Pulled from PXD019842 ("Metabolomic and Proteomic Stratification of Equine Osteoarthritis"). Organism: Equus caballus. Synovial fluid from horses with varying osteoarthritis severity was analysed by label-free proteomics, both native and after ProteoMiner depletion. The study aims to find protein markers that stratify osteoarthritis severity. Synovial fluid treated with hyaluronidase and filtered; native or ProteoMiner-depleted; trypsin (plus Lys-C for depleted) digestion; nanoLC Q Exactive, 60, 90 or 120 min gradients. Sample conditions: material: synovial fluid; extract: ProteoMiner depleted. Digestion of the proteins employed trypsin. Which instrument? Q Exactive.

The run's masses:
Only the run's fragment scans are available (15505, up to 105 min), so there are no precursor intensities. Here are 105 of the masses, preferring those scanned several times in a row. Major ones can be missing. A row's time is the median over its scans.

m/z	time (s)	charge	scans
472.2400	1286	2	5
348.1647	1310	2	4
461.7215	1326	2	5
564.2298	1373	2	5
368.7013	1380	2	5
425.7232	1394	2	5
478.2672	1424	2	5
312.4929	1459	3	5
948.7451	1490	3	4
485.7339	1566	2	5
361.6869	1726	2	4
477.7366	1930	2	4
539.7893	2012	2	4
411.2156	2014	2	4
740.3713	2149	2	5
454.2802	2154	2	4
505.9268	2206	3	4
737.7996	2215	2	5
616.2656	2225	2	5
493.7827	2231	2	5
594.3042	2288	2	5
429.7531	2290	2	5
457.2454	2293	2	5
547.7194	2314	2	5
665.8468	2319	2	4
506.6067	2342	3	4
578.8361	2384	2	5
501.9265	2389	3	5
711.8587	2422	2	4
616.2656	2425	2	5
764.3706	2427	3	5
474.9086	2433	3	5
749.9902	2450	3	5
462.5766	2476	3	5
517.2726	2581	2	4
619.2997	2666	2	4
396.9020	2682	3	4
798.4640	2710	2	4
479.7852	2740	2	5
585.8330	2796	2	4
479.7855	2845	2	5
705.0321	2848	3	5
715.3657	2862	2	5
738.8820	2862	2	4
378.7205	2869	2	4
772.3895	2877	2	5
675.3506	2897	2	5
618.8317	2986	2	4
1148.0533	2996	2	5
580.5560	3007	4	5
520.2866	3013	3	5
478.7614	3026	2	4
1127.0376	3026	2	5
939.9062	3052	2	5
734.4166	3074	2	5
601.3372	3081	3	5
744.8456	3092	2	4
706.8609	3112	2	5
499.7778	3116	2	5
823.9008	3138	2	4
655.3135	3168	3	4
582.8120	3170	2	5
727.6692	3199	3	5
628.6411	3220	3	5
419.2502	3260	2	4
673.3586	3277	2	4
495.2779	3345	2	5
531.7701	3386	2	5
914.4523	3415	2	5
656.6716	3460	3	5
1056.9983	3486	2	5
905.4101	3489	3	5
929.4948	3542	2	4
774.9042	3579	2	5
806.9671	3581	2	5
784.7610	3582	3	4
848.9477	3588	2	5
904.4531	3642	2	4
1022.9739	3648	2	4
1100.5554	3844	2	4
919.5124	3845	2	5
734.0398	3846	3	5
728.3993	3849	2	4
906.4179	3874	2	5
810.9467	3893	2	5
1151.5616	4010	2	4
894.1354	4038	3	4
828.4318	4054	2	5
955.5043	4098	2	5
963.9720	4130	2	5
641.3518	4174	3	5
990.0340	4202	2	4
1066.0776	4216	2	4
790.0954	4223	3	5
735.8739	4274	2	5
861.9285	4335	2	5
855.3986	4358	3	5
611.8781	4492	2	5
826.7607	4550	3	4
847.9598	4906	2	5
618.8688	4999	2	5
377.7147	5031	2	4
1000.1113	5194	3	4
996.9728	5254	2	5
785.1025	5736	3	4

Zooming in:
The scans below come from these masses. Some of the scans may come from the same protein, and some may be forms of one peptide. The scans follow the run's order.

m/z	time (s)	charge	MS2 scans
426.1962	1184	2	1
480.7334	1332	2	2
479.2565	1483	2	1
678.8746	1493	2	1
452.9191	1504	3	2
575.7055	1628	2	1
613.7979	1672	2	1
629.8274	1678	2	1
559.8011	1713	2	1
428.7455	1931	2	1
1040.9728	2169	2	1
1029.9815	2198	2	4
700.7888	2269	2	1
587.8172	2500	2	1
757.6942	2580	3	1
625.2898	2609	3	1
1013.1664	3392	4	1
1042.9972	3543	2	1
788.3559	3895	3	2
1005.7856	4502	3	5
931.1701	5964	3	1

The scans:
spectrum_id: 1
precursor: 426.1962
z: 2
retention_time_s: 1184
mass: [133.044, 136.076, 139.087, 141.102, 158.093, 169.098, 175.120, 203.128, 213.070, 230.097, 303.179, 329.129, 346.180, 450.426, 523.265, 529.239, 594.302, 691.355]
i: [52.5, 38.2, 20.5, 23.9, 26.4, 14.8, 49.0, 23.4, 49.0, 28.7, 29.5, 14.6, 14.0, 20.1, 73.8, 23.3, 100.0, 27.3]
Ion assignments: 175.120 [y1 +R] | 303.179 [y3 +AG] | 523.265 [y5 +GY] | 594.302 [y6 +A] | 691.355 [y7 +P] | 346.180 [y7 2+] | 329.129 [b3 +C[Carbamidomethyl]PA] | 158.093 [y1-NH3] | 133.044 [a1] | 230.097 [a2] | 141.102 [internal-PA-CO] | 169.098 [internal-PA] | 136.076 [imm(Y)]
Proposed peptide: C[Carbamidomethyl]PAGYAGR 0.99
From: Coagulation factor XII (F12, F7DGR1)

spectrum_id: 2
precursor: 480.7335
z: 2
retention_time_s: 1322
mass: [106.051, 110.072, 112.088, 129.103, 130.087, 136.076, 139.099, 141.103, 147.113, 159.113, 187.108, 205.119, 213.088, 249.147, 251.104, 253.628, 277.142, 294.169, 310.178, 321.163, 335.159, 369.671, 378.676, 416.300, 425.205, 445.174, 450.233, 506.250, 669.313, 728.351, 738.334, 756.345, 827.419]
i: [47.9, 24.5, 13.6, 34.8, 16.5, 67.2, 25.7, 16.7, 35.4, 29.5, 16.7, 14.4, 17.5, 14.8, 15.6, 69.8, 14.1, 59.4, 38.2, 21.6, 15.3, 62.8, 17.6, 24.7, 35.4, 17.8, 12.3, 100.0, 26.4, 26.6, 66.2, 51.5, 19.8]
Ion assignments: 106.051 [y1 +S] | 205.119 [y2 +V] | 294.169 [b2 +RH] | 506.250 [b4 +PD] | 253.628 [b4 2+] | 669.313 [b5 +Y] | 335.159 [b5 2+] | 756.345 [b6 +S] | 378.676 [b6 2+] | 187.108 [y2-H2O] | 277.142 [b2-NH3] | 738.334 [b6-H2O] | 369.671 [b6-H2O 2+] | 728.351 [a6] | 213.088 [internal-PD] | 251.104 [internal-YS] | 110.072 [imm(H)] | 112.088 [imm(R-NH3)] | 136.076 [imm(Y)]
Proposed peptide: RHPDYSVS 0.98
From: Albumin (ALB, P35747)

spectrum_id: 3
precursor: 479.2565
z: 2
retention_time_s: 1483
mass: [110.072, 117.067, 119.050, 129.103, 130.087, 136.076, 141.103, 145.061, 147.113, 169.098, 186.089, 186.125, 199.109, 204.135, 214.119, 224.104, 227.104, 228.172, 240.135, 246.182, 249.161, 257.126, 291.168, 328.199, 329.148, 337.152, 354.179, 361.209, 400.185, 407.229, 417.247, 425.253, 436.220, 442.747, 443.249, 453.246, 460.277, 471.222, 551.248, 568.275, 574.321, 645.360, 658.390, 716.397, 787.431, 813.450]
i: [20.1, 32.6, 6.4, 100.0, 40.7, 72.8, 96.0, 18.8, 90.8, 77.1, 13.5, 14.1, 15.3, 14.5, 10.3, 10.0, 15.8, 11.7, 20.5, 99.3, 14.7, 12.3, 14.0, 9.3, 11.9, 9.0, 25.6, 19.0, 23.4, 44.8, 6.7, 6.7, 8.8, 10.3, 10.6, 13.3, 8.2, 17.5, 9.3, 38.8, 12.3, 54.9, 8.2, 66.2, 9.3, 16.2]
Ion assignments: 147.113 [y1 +K] | 246.182 [y2 +V] | 361.209 [y3 +D] | 460.277 [y4 +V] | 574.321 [y5 +N] | 645.360 [y6 +A] | 716.397 [y7 +A] | 813.450 [y8 +P] | 407.229 [y8 2+] | 145.061 [b2 +GS] | 129.103 [y1-H2O] | 130.087 [y1-NH3] | 228.172 [y2-H2O] | 443.249 [y4-NH3] | 224.104 [b3-H2O] | 117.067 [a2] | 214.119 [a3] | 141.103 [internal-PA-CO] | 169.098 [internal-PA] | 186.089 [internal-AN] | 240.135 [internal-PAA] | 257.126 [internal-AAN] | 329.148 [internal-NVD] | 354.179 [internal-PAAN] | 400.185 [internal-ANVD] | 453.246 [internal-PAANV] | 568.275 [internal-PAANVD]
Proposed peptide: GSPAANVDVK 0.99
From: Transthyretin (TTR, F6UL68)

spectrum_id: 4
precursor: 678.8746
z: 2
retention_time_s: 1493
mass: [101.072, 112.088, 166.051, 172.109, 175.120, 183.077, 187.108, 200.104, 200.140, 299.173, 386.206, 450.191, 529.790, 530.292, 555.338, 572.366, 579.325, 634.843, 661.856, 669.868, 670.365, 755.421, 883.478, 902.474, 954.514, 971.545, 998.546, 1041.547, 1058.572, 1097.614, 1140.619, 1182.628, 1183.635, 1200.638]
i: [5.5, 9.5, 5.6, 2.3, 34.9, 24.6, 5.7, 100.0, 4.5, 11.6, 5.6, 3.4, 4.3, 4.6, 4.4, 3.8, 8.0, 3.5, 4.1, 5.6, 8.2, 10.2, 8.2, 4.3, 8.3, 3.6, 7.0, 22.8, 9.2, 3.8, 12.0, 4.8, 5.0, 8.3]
Ion assignments: 175.120 [y1 +R] | 572.366 [y4 +QLR] | 971.545 [y8] | 1058.572 [y9 +S] | 529.790 [y9 2+] | 579.325 [y10 2+ +V] | 200.104 [b2 +AQ] | 299.173 [b3 +V] | 386.206 [b4 +S] | 1182.628 [b11] | 555.338 [y4-NH3] | 755.421 [y6-NH3] | 883.478 [y7-NH3] | 954.514 [y8-NH3] | 1041.547 [y9-NH3] | 1140.619 [y10-NH3] | 634.843 [y11-NH3 2+] | 183.077 [b2-NH3] | 172.109 [a2] | 669.868 [precursor-H2O 2+] | 670.365 [precursor-NH3 2+] | 187.108 [internal-VS] | 101.072 [imm(Q)] | 112.088 [imm(R-NH3)] | 530.292 [y9 2+ iso1] | 1183.635 [b11 iso1]
Proposed peptide: AQVSAQAEQLRR 0.90
From: Apolipoprotein A-IV (APOA4, A0A5F5PEE6)

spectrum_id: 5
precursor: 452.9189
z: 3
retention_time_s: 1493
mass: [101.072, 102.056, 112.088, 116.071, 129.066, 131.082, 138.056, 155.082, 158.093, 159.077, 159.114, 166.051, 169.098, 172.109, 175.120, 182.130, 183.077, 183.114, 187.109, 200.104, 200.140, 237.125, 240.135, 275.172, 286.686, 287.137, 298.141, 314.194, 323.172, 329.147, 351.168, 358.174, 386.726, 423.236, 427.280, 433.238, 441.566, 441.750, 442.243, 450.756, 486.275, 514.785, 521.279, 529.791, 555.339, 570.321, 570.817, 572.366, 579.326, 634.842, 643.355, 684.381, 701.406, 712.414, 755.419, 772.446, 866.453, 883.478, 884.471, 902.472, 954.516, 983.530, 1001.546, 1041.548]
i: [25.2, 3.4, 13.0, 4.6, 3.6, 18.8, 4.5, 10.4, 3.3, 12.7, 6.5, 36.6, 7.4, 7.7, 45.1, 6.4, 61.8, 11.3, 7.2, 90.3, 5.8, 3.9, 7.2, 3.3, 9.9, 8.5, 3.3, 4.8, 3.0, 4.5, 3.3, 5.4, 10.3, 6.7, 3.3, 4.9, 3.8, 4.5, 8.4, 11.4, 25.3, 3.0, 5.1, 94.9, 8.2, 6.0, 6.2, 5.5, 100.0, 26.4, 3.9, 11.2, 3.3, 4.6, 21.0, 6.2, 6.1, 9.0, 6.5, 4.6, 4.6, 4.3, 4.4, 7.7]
Same neutral mass as scan 4, in a different charge state and at about the same time. Recurring here: scan 4's b2, y1, y4, y9 2+ and y10 2+.
Ion assignments: 175.120 [y1 +R] | 572.366 [y4 +QLR] | 286.686 [y4 2+] | 701.406 [y5 +E] | 772.446 [y6 +A] | 386.726 [y6 2+] | 450.756 [y7 2+ +Q] | 486.275 [y8 2+ +A] | 529.791 [y9 2+ +S] | 579.326 [y10 2+ +V] | 643.355 [y11 2+ +Q] | 200.104 [b2 +AQ] | 158.093 [y1-NH3] | 314.194 [y2-NH3] | 427.280 [y3-NH3] | 555.339 [y4-NH3] | 684.381 [y5-NH3] | 755.419 [y6-NH3] | 883.478 [y7-NH3] | 441.750 [y7-H2O 2+] | 442.243 [y7-NH3 2+] | 954.516 [y8-NH3] | 1041.548 [y9-NH3] | 521.279 [y9-NH3 2+] | 570.321 [y10-H2O 2+] | 570.817 [y10-NH3 2+] | 634.842 [y11-NH3 2+] | 183.077 [b2-NH3] | 172.109 [a2] | 131.082 [internal-SA-CO] | 159.077 [internal-SA] | 159.114 [internal-VS-CO] | 169.098 [internal-VS-H2O] | 187.109 [internal-VS] | 287.137 [internal-SAQ] | 329.147 [internal-QAE] | 358.174 [internal-SAQA] | 101.072 [imm(Q)] | 102.056 [imm(E)] | 112.088 [imm(R-NH3)]
Proposed peptide: AQVSAQAEQLRR 0.99
From: Apolipoprotein A-IV (APOA4, A0A5F5PEE6)

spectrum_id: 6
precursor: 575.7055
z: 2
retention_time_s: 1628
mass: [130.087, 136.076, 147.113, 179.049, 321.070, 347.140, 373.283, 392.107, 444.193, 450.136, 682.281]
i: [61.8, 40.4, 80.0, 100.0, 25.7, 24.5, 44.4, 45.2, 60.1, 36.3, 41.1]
Ion assignments: 179.049 [y1 +C[Carbamidomethyl]] | 347.140 [y3 +PA] | 444.193 [y4 +P] | 321.070 [b2 +C[Carbamidomethyl]C[Carbamidomethyl]] | 392.107 [b3 +A]
Proposed peptide: C[Carbamidomethyl]C[Carbamidomethyl]AEADPPAC[Carbamidomethyl] 0.99
From: Albumin (ALB, P35747)

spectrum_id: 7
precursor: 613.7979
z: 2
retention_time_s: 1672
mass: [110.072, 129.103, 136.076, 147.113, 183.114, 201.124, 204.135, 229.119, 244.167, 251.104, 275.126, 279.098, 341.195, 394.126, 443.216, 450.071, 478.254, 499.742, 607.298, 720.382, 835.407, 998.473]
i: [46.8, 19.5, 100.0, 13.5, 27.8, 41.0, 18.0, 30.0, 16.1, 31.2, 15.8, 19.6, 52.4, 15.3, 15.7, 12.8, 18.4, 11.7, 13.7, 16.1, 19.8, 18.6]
Ion assignments: 147.113 [y1 +K] | 204.135 [y2 +G] | 341.195 [y3 +H] | 478.254 [y4 +H] | 607.298 [y5 +E] | 720.382 [y6 +L] | 835.407 [y7 +D] | 998.473 [y8 +Y] | 499.742 [y8 2+] | 229.119 [b2 +LD] | 129.103 [y1-H2O] | 201.124 [a2] | 251.104 [internal-DY-CO] | 275.126 [internal-HH] | 279.098 [internal-DY] | 394.126 [internal-DYD] | 110.072 [imm(H)] | 136.076 [imm(Y)]
Proposed peptide: LDYDLEHHGK 0.99
From: Thiol proteinase inhibitor (KNG1, A0A5F5PUE2)

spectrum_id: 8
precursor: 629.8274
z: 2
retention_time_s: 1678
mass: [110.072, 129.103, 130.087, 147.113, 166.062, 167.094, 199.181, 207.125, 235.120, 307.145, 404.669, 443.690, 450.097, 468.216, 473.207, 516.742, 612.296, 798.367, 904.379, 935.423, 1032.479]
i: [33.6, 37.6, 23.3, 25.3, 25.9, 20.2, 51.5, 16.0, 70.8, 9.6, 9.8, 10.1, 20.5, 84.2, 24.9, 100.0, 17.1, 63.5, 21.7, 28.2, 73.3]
Ion assignments: 147.113 [y1 +K] | 612.296 [y5] | 935.423 [y8 +HAD] | 468.216 [y8 2+] | 1032.479 [y9 +P] | 516.742 [y9 2+] | 129.103 [y1-H2O] | 130.087 [y1-NH3] | 199.181 [a2] | 207.125 [internal-PH-CO] | 235.120 [internal-PH] | 110.072 [imm(H)]
Proposed peptide: LLPHADEVSQK plus a sodium ion in place of a proton (+21.982 Da), site not determined 0.90
From: Apolipoprotein A-IV (APOA4, A0A5F5PEE6)

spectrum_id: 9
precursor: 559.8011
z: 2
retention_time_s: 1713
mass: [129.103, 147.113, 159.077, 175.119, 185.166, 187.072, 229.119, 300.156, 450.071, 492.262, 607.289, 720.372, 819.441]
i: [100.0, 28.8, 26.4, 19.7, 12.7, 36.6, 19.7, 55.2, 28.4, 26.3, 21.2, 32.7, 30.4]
Ion assignments: 147.113 [y1 +K] | 492.262 [y3 +C[Carbamidomethyl]K[Carbamidomethyl]] | 607.289 [y4 +D] | 720.372 [y5 +L] | 819.441 [y6 +V] | 187.072 [b2 +DA] | 300.156 [b3 +I] | 129.103 [y1-H2O] | 159.077 [a2] | 229.119 [internal-LD]
Proposed peptide: DAIVLDC[Carbamidomethyl]K[Carbamidomethyl]K 0.70; DAIVLD[Carbamidomethyl]C[Carbamidomethyl]KK 0.05
From: Complement component 4 binding protein alpha (C4BPA, A0A3Q2HVB6), if the peptide is right

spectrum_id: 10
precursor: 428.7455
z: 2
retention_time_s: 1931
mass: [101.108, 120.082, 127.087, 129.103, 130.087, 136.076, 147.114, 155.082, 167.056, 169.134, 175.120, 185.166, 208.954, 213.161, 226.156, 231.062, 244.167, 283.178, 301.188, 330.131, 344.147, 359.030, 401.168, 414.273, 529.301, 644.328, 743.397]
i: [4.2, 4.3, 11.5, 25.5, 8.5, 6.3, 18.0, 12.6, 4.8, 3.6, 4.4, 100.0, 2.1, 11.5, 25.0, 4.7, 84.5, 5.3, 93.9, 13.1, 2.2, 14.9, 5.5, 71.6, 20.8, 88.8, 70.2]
Ion assignments: 147.114 [y1 +K] | 244.167 [y2 +P] | 301.188 [y3 +G] | 414.273 [y4 +L] | 529.301 [y5 +D] | 644.328 [y6 +D] | 743.397 [y7 +V] | 213.161 [b2 +IV] | 129.103 [y1-H2O] | 130.087 [y1-NH3] | 226.156 [y2-H2O] | 283.178 [y3-H2O] | 185.166 [a2] | 127.087 [internal-GP-CO] | 155.082 [internal-GP] | 231.062 [internal-DD] | 330.131 [internal-VDD] | 344.147 [internal-DDL] | 401.168 [internal-DDLG] | 101.108 [imm(K)]
Proposed peptide: IVDDLGPK 0.99
From: Inter-alpha-trypsin inhibitor heavy chain 4 (ITIH4, A0A3Q2H3F6)

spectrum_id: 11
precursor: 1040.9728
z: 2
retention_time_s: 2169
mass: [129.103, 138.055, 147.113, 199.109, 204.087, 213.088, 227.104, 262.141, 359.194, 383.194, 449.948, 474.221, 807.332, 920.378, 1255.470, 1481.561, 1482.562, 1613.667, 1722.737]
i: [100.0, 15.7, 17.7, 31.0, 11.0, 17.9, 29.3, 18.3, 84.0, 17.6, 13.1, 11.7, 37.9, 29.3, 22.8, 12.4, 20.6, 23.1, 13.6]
Ion assignments: 147.113 [y1 +K] | 262.141 [y2 +D] | 359.194 [y3 +P] | 474.221 [y4 +D] | 1613.667 [y14] | 807.332 [y14 2+] | 920.378 [y16 2+ +PE] | 1722.737 [b15] | 129.103 [y1-H2O] | 199.109 [internal-PE-CO] | 213.088 [internal-DP] | 227.104 [internal-PE]
Proposed peptide: LKPEPDAQC[Carbamidomethyl]AAFQEDPDK + a sodium ion in place of a proton (+21.982 Da) (site open) 0.40
From: Albumin (ALB, P35747), if the peptide is right

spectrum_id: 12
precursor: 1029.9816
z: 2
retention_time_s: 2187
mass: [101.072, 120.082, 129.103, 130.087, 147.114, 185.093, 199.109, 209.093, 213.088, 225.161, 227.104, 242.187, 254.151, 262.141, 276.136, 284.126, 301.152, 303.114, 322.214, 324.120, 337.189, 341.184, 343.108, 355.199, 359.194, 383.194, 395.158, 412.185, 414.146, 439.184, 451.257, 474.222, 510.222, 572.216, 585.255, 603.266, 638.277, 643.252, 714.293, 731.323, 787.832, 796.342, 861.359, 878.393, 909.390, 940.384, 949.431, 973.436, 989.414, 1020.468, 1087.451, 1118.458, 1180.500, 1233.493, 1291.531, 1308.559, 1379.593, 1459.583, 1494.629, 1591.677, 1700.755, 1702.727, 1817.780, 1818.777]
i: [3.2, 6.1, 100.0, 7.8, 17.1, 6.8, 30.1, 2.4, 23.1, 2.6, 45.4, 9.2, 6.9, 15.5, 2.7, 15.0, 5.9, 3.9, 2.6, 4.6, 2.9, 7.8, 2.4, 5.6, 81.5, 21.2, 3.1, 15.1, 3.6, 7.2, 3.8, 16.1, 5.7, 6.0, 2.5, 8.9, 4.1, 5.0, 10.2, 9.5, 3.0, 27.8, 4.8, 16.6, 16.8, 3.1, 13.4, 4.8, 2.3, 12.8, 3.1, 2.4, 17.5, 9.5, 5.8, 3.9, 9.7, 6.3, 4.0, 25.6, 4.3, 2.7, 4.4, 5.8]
Ion assignments: 147.114 [y1 +K] | 262.141 [y2 +D] | 359.194 [y3 +P] | 474.222 [y4 +D] | 603.266 [y5 +E] | 731.323 [y6 +Q] | 878.393 [y7 +F] | 949.431 [y8 +A] | 1020.468 [y9 +A] | 1180.500 [y10 +C[Carbamidomethyl]] | 1308.559 [y11 +Q] | 1379.593 [y12 +A] | 1494.629 [y13 +D] | 1591.677 [y14 +P] | 796.342 [y14 2+] | 1817.780 [y16 +PE] | 909.390 [y16 2+] | 973.436 [y17 2+ +K] | 242.187 [b2 +LK] | 1700.755 [b15] | 129.103 [y1-H2O] | 130.087 [y1-NH3] | 341.184 [y3-H2O] | 585.255 [y5-H2O] | 714.293 [y6-NH3] | 861.359 [y7-NH3] | 1291.531 [y11-NH3] | 787.832 [y14-NH3 2+] | 225.161 [b2-NH3] | 322.214 [b3-NH3] | 451.257 [b4-NH3] | 185.093 [internal-PD-CO] | 199.109 [internal-PE-CO] | 209.093 [internal-PE-H2O] | 213.088 [internal-PD] | 227.104 [internal-PE] | 276.136 [internal-FQ] | 284.126 [internal-PDA] | 303.114 [internal-C[Carbamidomethyl]AA] | 337.189 [internal-KPE-H2O] | 355.199 [internal-KPE] | 412.185 [internal-PDAQ] | 439.184 [internal-PEPD] | 510.222 [internal-PEPDA] | 572.216 [internal-PDAQC[Carbamidomethyl]] | 638.277 [internal-PEPDAQ] | 643.252 [internal-PDAQC[Carbamidomethyl]A] | 101.072 [imm(Q)] | 120.082 [imm(F)] | 1818.777 [y16 iso1]
Proposed peptide: LKPEPDAQC[Carbamidomethyl]AAFQEDPDK 0.99
From: Albumin (ALB, P35747)

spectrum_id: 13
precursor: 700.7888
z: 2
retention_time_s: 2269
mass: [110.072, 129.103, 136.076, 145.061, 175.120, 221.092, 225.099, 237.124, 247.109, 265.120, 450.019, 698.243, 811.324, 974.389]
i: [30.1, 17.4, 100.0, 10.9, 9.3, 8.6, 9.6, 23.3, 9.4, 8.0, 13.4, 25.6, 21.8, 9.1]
Ion assignments: 225.099 [b2 +HS] | 698.243 [b7] | 811.324 [b8 +I] | 974.389 [b9 +Y] | 145.061 [y2-H2O] | 221.092 [internal-YG] | 237.124 [internal-YT-CO] | 247.109 [internal-YT-H2O] | 265.120 [internal-YT] | 110.072 [imm(H)] | 136.076 [imm(Y)]
Proposed peptide: HSGGDEDIYTYGS 0.85
From: Complement component 4 binding protein alpha (C4BPA, A0A3Q2HVB6)

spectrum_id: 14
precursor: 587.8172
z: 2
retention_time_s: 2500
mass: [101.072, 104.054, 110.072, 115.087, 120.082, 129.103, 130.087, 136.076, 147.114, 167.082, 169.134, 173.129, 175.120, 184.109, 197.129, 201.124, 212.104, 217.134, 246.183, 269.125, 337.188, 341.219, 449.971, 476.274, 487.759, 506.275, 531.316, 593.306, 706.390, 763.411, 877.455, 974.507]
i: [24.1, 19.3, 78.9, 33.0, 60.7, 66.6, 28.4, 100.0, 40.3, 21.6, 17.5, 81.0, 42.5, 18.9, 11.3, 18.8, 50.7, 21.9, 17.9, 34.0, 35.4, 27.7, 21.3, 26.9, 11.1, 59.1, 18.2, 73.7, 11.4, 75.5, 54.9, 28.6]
Ion assignments: 175.120 [y1 +R] | 506.275 [y4 +PAY] | 593.306 [y5 +S] | 706.390 [y6 +L] | 763.411 [y7 +G] | 877.455 [y8 +N] | 974.507 [y9 +P] | 487.759 [y9 2+] | 201.124 [b2 +SL] | 173.129 [a2] | 184.109 [internal-PN-CO] | 212.104 [internal-PN] | 269.125 [internal-PNG] | 136.076 [imm(Y)]
Proposed peptide: SLPNGLSPAYR 0.99
From: Alpha-2-HS-glycoprotein (AHSG, A0A5F5Q0V8)

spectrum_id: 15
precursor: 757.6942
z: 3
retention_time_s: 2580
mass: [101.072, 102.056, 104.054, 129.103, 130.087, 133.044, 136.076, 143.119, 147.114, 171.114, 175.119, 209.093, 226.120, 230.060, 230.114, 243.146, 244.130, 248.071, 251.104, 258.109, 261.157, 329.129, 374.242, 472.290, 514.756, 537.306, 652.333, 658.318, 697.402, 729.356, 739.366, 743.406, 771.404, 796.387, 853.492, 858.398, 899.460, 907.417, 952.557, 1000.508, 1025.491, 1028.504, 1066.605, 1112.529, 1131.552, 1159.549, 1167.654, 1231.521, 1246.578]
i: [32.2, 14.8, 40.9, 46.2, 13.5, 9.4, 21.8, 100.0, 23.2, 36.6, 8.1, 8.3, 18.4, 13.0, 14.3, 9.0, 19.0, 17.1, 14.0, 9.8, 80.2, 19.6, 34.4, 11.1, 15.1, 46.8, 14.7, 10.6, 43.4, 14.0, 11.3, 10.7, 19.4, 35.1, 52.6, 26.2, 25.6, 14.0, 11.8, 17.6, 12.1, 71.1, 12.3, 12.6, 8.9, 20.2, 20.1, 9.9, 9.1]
Ion assignments: 147.114 [y1 +K] | 261.157 [y2 +N] | 374.242 [y3 +I] | 537.306 [y4 +Y] | 652.333 [y5 +N[Deamidated]] | 739.366 [y6 +S] | 796.387 [y7 +G] | 1025.491 [y9 +TQ] | 1112.529 [y10 +S] | 171.114 [b2 +AV] | 658.318 [b6] | 771.404 [b7 +L] | 899.460 [b8 +Q] | 1028.504 [b9 +E] | 514.756 [b9 2+] | 1159.549 [b10 +M] | 1246.578 [b11 +S] | 129.103 [y1-H2O] | 130.087 [y1-NH3] | 243.146 [y2-H2O] | 244.130 [y2-NH3] | 907.417 [y8-NH3] | 143.119 [a2] | 743.406 [a7] | 1000.508 [a9] | 1131.552 [a10] | 230.114 [internal-TQ] | 258.109 [internal-QE] | 101.072 [imm(Q)] | 102.056 [imm(E)] | 104.054 [imm(M)] | 136.076 [imm(Y)]
Proposed peptide: AVSDRELQEMSTQGSN[Deamidated]YINK 0.99
From: Clusterin (CLU, Q29482)

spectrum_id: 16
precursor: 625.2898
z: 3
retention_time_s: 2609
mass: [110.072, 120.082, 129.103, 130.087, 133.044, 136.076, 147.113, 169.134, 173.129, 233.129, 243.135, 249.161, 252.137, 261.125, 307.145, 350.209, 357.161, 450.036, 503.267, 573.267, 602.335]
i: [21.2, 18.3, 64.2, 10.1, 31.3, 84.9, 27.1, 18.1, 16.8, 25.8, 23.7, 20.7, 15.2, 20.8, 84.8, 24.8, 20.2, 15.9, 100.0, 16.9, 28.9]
Ion assignments: 147.113 [y1 +K] | 307.145 [y2 +C[Carbamidomethyl]] | 503.267 [y4 +PV] | 252.137 [y4 2+] | 602.335 [y5 +V] | 261.125 [b2 +YP] | 129.103 [y1-H2O] | 130.087 [y1-NH3] | 233.129 [a2] | 357.161 [internal-PVC[Carbamidomethyl]] | 133.044 [imm(C(cam))] | 136.076 [imm(Y)]
Proposed peptide: YPYTGQDC[Carbamidomethyl]STVVPVC[Carbamidomethyl]K 0.90
From: Hyaluronan binding protein 2 (HABP2, F6VZ73)

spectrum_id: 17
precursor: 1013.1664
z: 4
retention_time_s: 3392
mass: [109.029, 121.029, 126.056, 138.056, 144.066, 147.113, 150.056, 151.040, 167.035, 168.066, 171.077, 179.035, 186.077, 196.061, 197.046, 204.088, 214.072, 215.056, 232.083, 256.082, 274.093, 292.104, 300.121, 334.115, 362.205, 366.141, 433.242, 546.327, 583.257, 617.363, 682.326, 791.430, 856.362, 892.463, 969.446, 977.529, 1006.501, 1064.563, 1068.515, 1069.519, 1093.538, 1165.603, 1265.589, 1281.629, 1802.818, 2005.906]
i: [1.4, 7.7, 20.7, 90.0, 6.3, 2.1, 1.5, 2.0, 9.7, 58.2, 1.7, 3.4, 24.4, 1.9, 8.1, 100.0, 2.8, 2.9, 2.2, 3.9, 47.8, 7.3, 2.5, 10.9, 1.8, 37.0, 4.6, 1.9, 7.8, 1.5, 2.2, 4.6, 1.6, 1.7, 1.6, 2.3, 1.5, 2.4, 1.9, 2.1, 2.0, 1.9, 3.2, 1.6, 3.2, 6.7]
Ion assignments: 147.113 [y1 +K] | 362.205 [y3 +NT] | 433.242 [y4 +A] | 546.327 [y5 +L] | 617.363 [y6 +A] | 791.430 [y8 +SS] | 977.529 [y10 +SV] | 1064.563 [y11 +S] | 1165.603 [y12 +T] | 138.056 [HexNAc fragment] | 144.066 [HexNAc fragment] | 168.066 [HexNAc-2H2O] | 186.077 [HexNAc-H2O] | 204.088 [HexNAc] | 274.093 [NeuAc-H2O] | 292.104 [NeuAc] | 366.141 [HexHexNAc] | 1802.818 [Y0] | 2005.906 [Y1]
Proposed peptide: DFN[Glycan:HexNAc5Hex4NeuAc2]C[Carbamidomethyl]TTSSVSSALANTK isolated at M+1 0.90
From: Histidine-rich glycoprotein (hrg, A0A915VF08)

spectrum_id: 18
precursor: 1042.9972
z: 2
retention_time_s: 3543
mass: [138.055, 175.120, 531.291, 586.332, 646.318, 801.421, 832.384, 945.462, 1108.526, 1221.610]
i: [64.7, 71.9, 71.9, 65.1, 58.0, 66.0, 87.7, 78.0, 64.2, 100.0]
Ion assignments: 175.120 [y1 +R] | 531.291 [y4 +NEI] | 646.318 [y5 +D] | 832.384 [y7 +AD] | 945.462 [y8 +I] | 1108.526 [y9 +Y] | 1221.610 [y10 +L]
Proposed peptide: AEGSEYQVLYIADDNEIR 0.90
From: Prolow-density lipoprotein receptor-related protein 1 (LRP1, F6PMY4)

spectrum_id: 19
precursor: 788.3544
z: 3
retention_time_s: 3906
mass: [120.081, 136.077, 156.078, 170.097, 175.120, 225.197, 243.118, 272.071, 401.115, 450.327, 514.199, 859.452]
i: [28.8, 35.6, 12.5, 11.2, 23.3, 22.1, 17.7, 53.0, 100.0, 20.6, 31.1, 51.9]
Ion assignments: 175.120 [y1 +R] | 859.452 [y7] | 272.071 [b2 +C[Pyro-carbamidomethyl]Q] | 401.115 [b3 +E] | 514.199 [b4 +I]
Proposed peptide: C[Pyro-carbamidomethyl]QEILSVDC[Carbamidomethyl]STNNPSQMQLR 0.40
From: Clusterin (CLU, Q29482), if the peptide is right

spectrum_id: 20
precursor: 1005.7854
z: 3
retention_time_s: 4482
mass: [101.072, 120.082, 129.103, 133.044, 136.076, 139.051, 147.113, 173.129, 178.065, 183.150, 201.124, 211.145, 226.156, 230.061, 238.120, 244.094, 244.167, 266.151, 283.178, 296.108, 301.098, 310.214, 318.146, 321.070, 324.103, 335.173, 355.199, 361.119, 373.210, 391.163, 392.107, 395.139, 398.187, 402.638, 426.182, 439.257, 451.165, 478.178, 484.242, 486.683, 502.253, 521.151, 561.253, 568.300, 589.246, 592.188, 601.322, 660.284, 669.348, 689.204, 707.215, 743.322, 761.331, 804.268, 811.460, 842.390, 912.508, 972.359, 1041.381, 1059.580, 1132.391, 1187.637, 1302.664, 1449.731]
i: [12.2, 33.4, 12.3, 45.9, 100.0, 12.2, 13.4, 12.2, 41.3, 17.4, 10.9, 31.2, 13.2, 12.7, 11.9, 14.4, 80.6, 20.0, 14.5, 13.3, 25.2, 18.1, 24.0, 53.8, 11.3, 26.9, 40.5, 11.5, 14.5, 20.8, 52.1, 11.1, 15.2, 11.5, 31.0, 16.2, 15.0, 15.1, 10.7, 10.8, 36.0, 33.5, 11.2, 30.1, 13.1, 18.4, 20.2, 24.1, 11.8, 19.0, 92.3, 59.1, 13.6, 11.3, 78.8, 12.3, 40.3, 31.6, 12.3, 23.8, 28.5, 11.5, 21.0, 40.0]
Ion assignments: 147.113 [y1 +K] | 244.167 [y2 +P] | 373.210 [y3 +E] | 502.253 [y4 +E] | 601.322 [y5 +V] | 811.460 [y7 +PL] | 912.508 [y8 +T] | 1059.580 [y9 +F] | 1187.637 [y10 +Q] | 1302.664 [y11 +D] | 1449.731 [y12 +F] | 321.070 [b2 +C[Carbamidomethyl]C[Carbamidomethyl]] | 392.107 [b3 +A] | 521.151 [b4 +E] | 592.188 [b5 +A] | 707.215 [b6 +D] | 804.268 [b7 +P] | 972.359 [b9 +PA] | 1132.391 [b10 +C[Carbamidomethyl]] | 129.103 [y1-H2O] | 226.156 [y2-H2O] | 355.199 [y3-H2O] | 484.242 [y4-H2O] | 689.204 [b6-H2O] | 133.044 [a1] | 173.129 [internal-TV-CO] | 183.150 [internal-PL-CO] | 201.124 [internal-TV] | 211.145 [internal-PL] | 244.094 [internal-DQ] | 266.151 [internal-PPA] | 296.108 [internal-C[Carbamidomethyl]Y-CO] | 310.214 [internal-PLV] | 324.103 [internal-C[Carbamidomethyl]Y] | 361.119 [internal-C[Carbamidomethyl]AE] | 391.163 [internal-FDQ] | 395.139 [internal-AC[Carbamidomethyl]Y] | 426.182 [internal-PPAC[Carbamidomethyl]] | 439.257 [internal-PLVE] | 568.300 [internal-PLVEE] | 589.246 [internal-PPAC[Carbamidomethyl]Y] | 660.284 [internal-PPAC[Carbamidomethyl]YA] | 101.072 [imm(Q)] | 120.082 [imm(F)] | 136.076 [imm(Y)]
Proposed peptide: C[Carbamidomethyl]C[Carbamidomethyl]AEADPPAC[Carbamidomethyl]YATVFDQFTPLVEEPK 0.99
From: a variant or close relative of Albumin (ALB, P35747)

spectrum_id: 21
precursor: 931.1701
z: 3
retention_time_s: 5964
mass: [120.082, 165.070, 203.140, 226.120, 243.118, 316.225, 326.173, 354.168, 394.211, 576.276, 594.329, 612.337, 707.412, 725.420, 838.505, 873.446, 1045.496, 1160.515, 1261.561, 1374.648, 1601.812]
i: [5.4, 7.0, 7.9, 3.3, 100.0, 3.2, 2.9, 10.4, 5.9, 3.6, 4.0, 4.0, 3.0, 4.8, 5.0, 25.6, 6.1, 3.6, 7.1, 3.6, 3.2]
Ion assignments: 576.276 [y5] | 873.446 [y8 +PTV] | 1045.496 [y10 +GD] | 1160.515 [y11 +D] | 1261.561 [y12 +T] | 1374.648 [y13 +L] | 354.168 [b3 +[Gln->pyro-Glu]-QEL] | 326.173 [a3] | 226.120 [internal-PAG]
Proposed peptide: [Gln->pyro-Glu]-QELLPAGSVSLIILLTDGDPTVGETNR 0.90
From: Inter-alpha-trypsin inhibitor heavy chain 4 (ITIH4, A0A3Q2H3F6)

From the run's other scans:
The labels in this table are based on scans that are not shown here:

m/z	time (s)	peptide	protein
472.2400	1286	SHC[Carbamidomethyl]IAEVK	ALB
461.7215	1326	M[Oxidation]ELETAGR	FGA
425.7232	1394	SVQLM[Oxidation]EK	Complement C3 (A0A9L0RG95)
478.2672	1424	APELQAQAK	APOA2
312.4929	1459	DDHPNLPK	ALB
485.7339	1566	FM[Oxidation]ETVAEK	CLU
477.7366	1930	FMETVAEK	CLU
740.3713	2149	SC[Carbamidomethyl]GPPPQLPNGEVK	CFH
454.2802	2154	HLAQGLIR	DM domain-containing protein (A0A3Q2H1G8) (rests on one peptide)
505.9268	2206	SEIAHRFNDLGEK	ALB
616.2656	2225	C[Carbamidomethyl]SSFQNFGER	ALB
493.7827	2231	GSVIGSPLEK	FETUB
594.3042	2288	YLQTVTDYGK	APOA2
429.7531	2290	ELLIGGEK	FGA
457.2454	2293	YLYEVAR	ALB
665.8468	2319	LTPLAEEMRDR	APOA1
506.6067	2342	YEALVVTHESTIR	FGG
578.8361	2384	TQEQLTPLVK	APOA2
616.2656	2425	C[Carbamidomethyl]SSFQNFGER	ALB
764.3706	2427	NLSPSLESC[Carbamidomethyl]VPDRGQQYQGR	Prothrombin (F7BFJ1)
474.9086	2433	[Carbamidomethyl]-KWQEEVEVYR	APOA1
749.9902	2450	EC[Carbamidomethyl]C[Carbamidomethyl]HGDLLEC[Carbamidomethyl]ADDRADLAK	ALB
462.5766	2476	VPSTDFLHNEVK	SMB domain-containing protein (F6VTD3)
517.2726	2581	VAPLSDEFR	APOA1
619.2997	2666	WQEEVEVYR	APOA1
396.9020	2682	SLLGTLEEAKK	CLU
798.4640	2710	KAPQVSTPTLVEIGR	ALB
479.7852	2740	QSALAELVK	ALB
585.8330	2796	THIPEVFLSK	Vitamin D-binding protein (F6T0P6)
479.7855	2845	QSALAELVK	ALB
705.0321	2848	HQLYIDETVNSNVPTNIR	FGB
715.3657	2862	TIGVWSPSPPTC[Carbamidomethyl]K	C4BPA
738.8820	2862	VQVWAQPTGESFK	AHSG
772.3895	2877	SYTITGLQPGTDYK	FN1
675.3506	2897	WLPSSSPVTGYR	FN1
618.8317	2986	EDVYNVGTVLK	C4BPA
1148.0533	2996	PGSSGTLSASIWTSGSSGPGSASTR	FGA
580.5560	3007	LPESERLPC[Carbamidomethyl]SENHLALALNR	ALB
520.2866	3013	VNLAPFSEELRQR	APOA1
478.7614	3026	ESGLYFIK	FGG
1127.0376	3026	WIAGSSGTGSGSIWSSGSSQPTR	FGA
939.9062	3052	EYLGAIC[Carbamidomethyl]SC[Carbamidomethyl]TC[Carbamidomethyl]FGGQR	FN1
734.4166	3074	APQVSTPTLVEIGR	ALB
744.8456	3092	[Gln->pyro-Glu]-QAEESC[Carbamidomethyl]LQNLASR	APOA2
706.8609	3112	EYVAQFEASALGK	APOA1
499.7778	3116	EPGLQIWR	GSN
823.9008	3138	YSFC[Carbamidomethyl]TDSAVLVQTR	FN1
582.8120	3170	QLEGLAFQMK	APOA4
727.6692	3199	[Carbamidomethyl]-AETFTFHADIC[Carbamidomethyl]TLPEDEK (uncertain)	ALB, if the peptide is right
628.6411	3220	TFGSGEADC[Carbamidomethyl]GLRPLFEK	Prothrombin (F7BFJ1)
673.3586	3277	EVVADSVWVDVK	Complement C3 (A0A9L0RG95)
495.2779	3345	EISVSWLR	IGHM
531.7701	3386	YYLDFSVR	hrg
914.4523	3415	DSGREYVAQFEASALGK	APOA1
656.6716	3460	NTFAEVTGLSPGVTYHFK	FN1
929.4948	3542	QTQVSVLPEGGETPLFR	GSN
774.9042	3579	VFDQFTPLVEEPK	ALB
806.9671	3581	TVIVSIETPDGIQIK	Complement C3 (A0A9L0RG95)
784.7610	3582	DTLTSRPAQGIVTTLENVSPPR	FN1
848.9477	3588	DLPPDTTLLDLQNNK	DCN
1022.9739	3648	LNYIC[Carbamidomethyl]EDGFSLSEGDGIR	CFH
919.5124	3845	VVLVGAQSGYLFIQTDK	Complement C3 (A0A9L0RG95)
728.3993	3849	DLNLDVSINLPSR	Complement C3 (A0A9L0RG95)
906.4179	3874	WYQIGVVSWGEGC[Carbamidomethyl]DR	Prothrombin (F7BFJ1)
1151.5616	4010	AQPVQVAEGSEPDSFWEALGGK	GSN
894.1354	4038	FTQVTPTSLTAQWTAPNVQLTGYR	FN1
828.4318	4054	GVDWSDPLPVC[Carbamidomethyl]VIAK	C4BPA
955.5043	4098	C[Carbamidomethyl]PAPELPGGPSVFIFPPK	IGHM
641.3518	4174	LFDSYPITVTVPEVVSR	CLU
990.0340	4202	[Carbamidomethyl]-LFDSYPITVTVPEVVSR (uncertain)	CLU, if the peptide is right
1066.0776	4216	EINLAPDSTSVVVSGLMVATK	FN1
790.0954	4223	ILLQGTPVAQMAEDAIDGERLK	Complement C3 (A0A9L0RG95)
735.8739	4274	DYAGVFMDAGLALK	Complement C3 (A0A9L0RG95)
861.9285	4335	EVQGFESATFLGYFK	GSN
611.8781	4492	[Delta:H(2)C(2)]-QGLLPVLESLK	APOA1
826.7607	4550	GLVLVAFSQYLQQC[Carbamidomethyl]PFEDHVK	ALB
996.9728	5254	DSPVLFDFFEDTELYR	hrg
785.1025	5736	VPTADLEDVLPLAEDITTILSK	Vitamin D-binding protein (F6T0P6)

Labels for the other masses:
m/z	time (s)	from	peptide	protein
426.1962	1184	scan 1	C[Carbamidomethyl]PAGYAGR	F12
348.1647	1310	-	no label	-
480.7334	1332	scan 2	RHPDYSVS	ALB
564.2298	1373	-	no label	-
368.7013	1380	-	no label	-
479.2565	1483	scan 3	GSPAANVDVK	TTR
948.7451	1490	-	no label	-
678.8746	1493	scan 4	AQVSAQAEQLRR	APOA4
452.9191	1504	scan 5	AQVSAQAEQLRR	APOA4
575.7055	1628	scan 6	C[Carbamidomethyl]C[Carbamidomethyl]AEADPPAC[Carbamidomethyl]	ALB
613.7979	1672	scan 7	LDYDLEHHGK	KNG1
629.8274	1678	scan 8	LLPHADEVSQK, carrying a sodium ion in place of a proton (+21.982 Da) at an undetermined site	APOA4
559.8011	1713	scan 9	DAIVLDC[Carbamidomethyl]K[Carbamidomethyl]K (uncertain)	C4BPA, if the peptide is right
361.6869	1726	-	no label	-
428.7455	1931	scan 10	IVDDLGPK	ITIH4
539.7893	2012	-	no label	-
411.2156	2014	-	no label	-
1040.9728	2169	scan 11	LKPEPDAQC[Carbamidomethyl]AAFQEDPDK + a sodium ion in place of a proton (+21.982 Da) (site open) (only a guess)	ALB, if the peptide is right
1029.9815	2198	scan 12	LKPEPDAQC[Carbamidomethyl]AAFQEDPDK	ALB
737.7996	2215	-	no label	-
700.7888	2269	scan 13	HSGGDEDIYTYGS	C4BPA
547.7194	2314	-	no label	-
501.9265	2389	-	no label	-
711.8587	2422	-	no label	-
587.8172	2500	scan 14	SLPNGLSPAYR	AHSG
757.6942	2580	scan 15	AVSDRELQEMSTQGSN[Deamidated]YINK	CLU
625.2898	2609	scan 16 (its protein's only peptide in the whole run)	YPYTGQDC[Carbamidomethyl]STVVPVC[Carbamidomethyl]K	HABP2 (rests on one peptide)
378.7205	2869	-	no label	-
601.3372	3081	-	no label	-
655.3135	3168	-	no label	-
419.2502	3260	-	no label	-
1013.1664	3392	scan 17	DFN[Glycan:HexNAc5Hex4NeuAc2]C[Carbamidomethyl]TTSSVSSALANTK isolated at M+1	hrg
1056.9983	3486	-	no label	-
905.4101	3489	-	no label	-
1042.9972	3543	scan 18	AEGSEYQVLYIADDNEIR	LRP1
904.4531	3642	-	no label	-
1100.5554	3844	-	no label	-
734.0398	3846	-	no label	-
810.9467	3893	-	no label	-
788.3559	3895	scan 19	C[Pyro-carbamidomethyl]QEILSVDC[Carbamidomethyl]STNNPSQMQLR (only a guess)	CLU, if the peptide is right
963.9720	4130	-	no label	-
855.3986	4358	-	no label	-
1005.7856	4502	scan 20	C[Carbamidomethyl]C[Carbamidomethyl]AEADPPAC[Carbamidomethyl]YATVFDQFTPLVEEPK	a variant or close relative of ALB
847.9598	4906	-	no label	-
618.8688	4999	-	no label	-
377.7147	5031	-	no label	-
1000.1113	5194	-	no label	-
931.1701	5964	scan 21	[Gln->pyro-Glu]-QELLPAGSVSLIILLTDGDPTVGETNR	ITIH4

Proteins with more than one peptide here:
- Scans 2, 6, 12 and 20: 4 peptides of Albumin (ALB, P35747) or of its close relatives. Scan 11 may belong here too.
- Scans 4, 5 and 8: 2 peptides of Apolipoprotein A-IV (APOA4, A0A5F5PEE6). These scans cover residues 113-123 and 144-155 of its 381 residues.
- Scans 10 and 21: 2 peptides of Inter-alpha-trypsin inhibitor heavy chain 4 (ITIH4, A0A3Q2H3F6). These scans cover residues 376-383 and 445-471 of its 984 residues.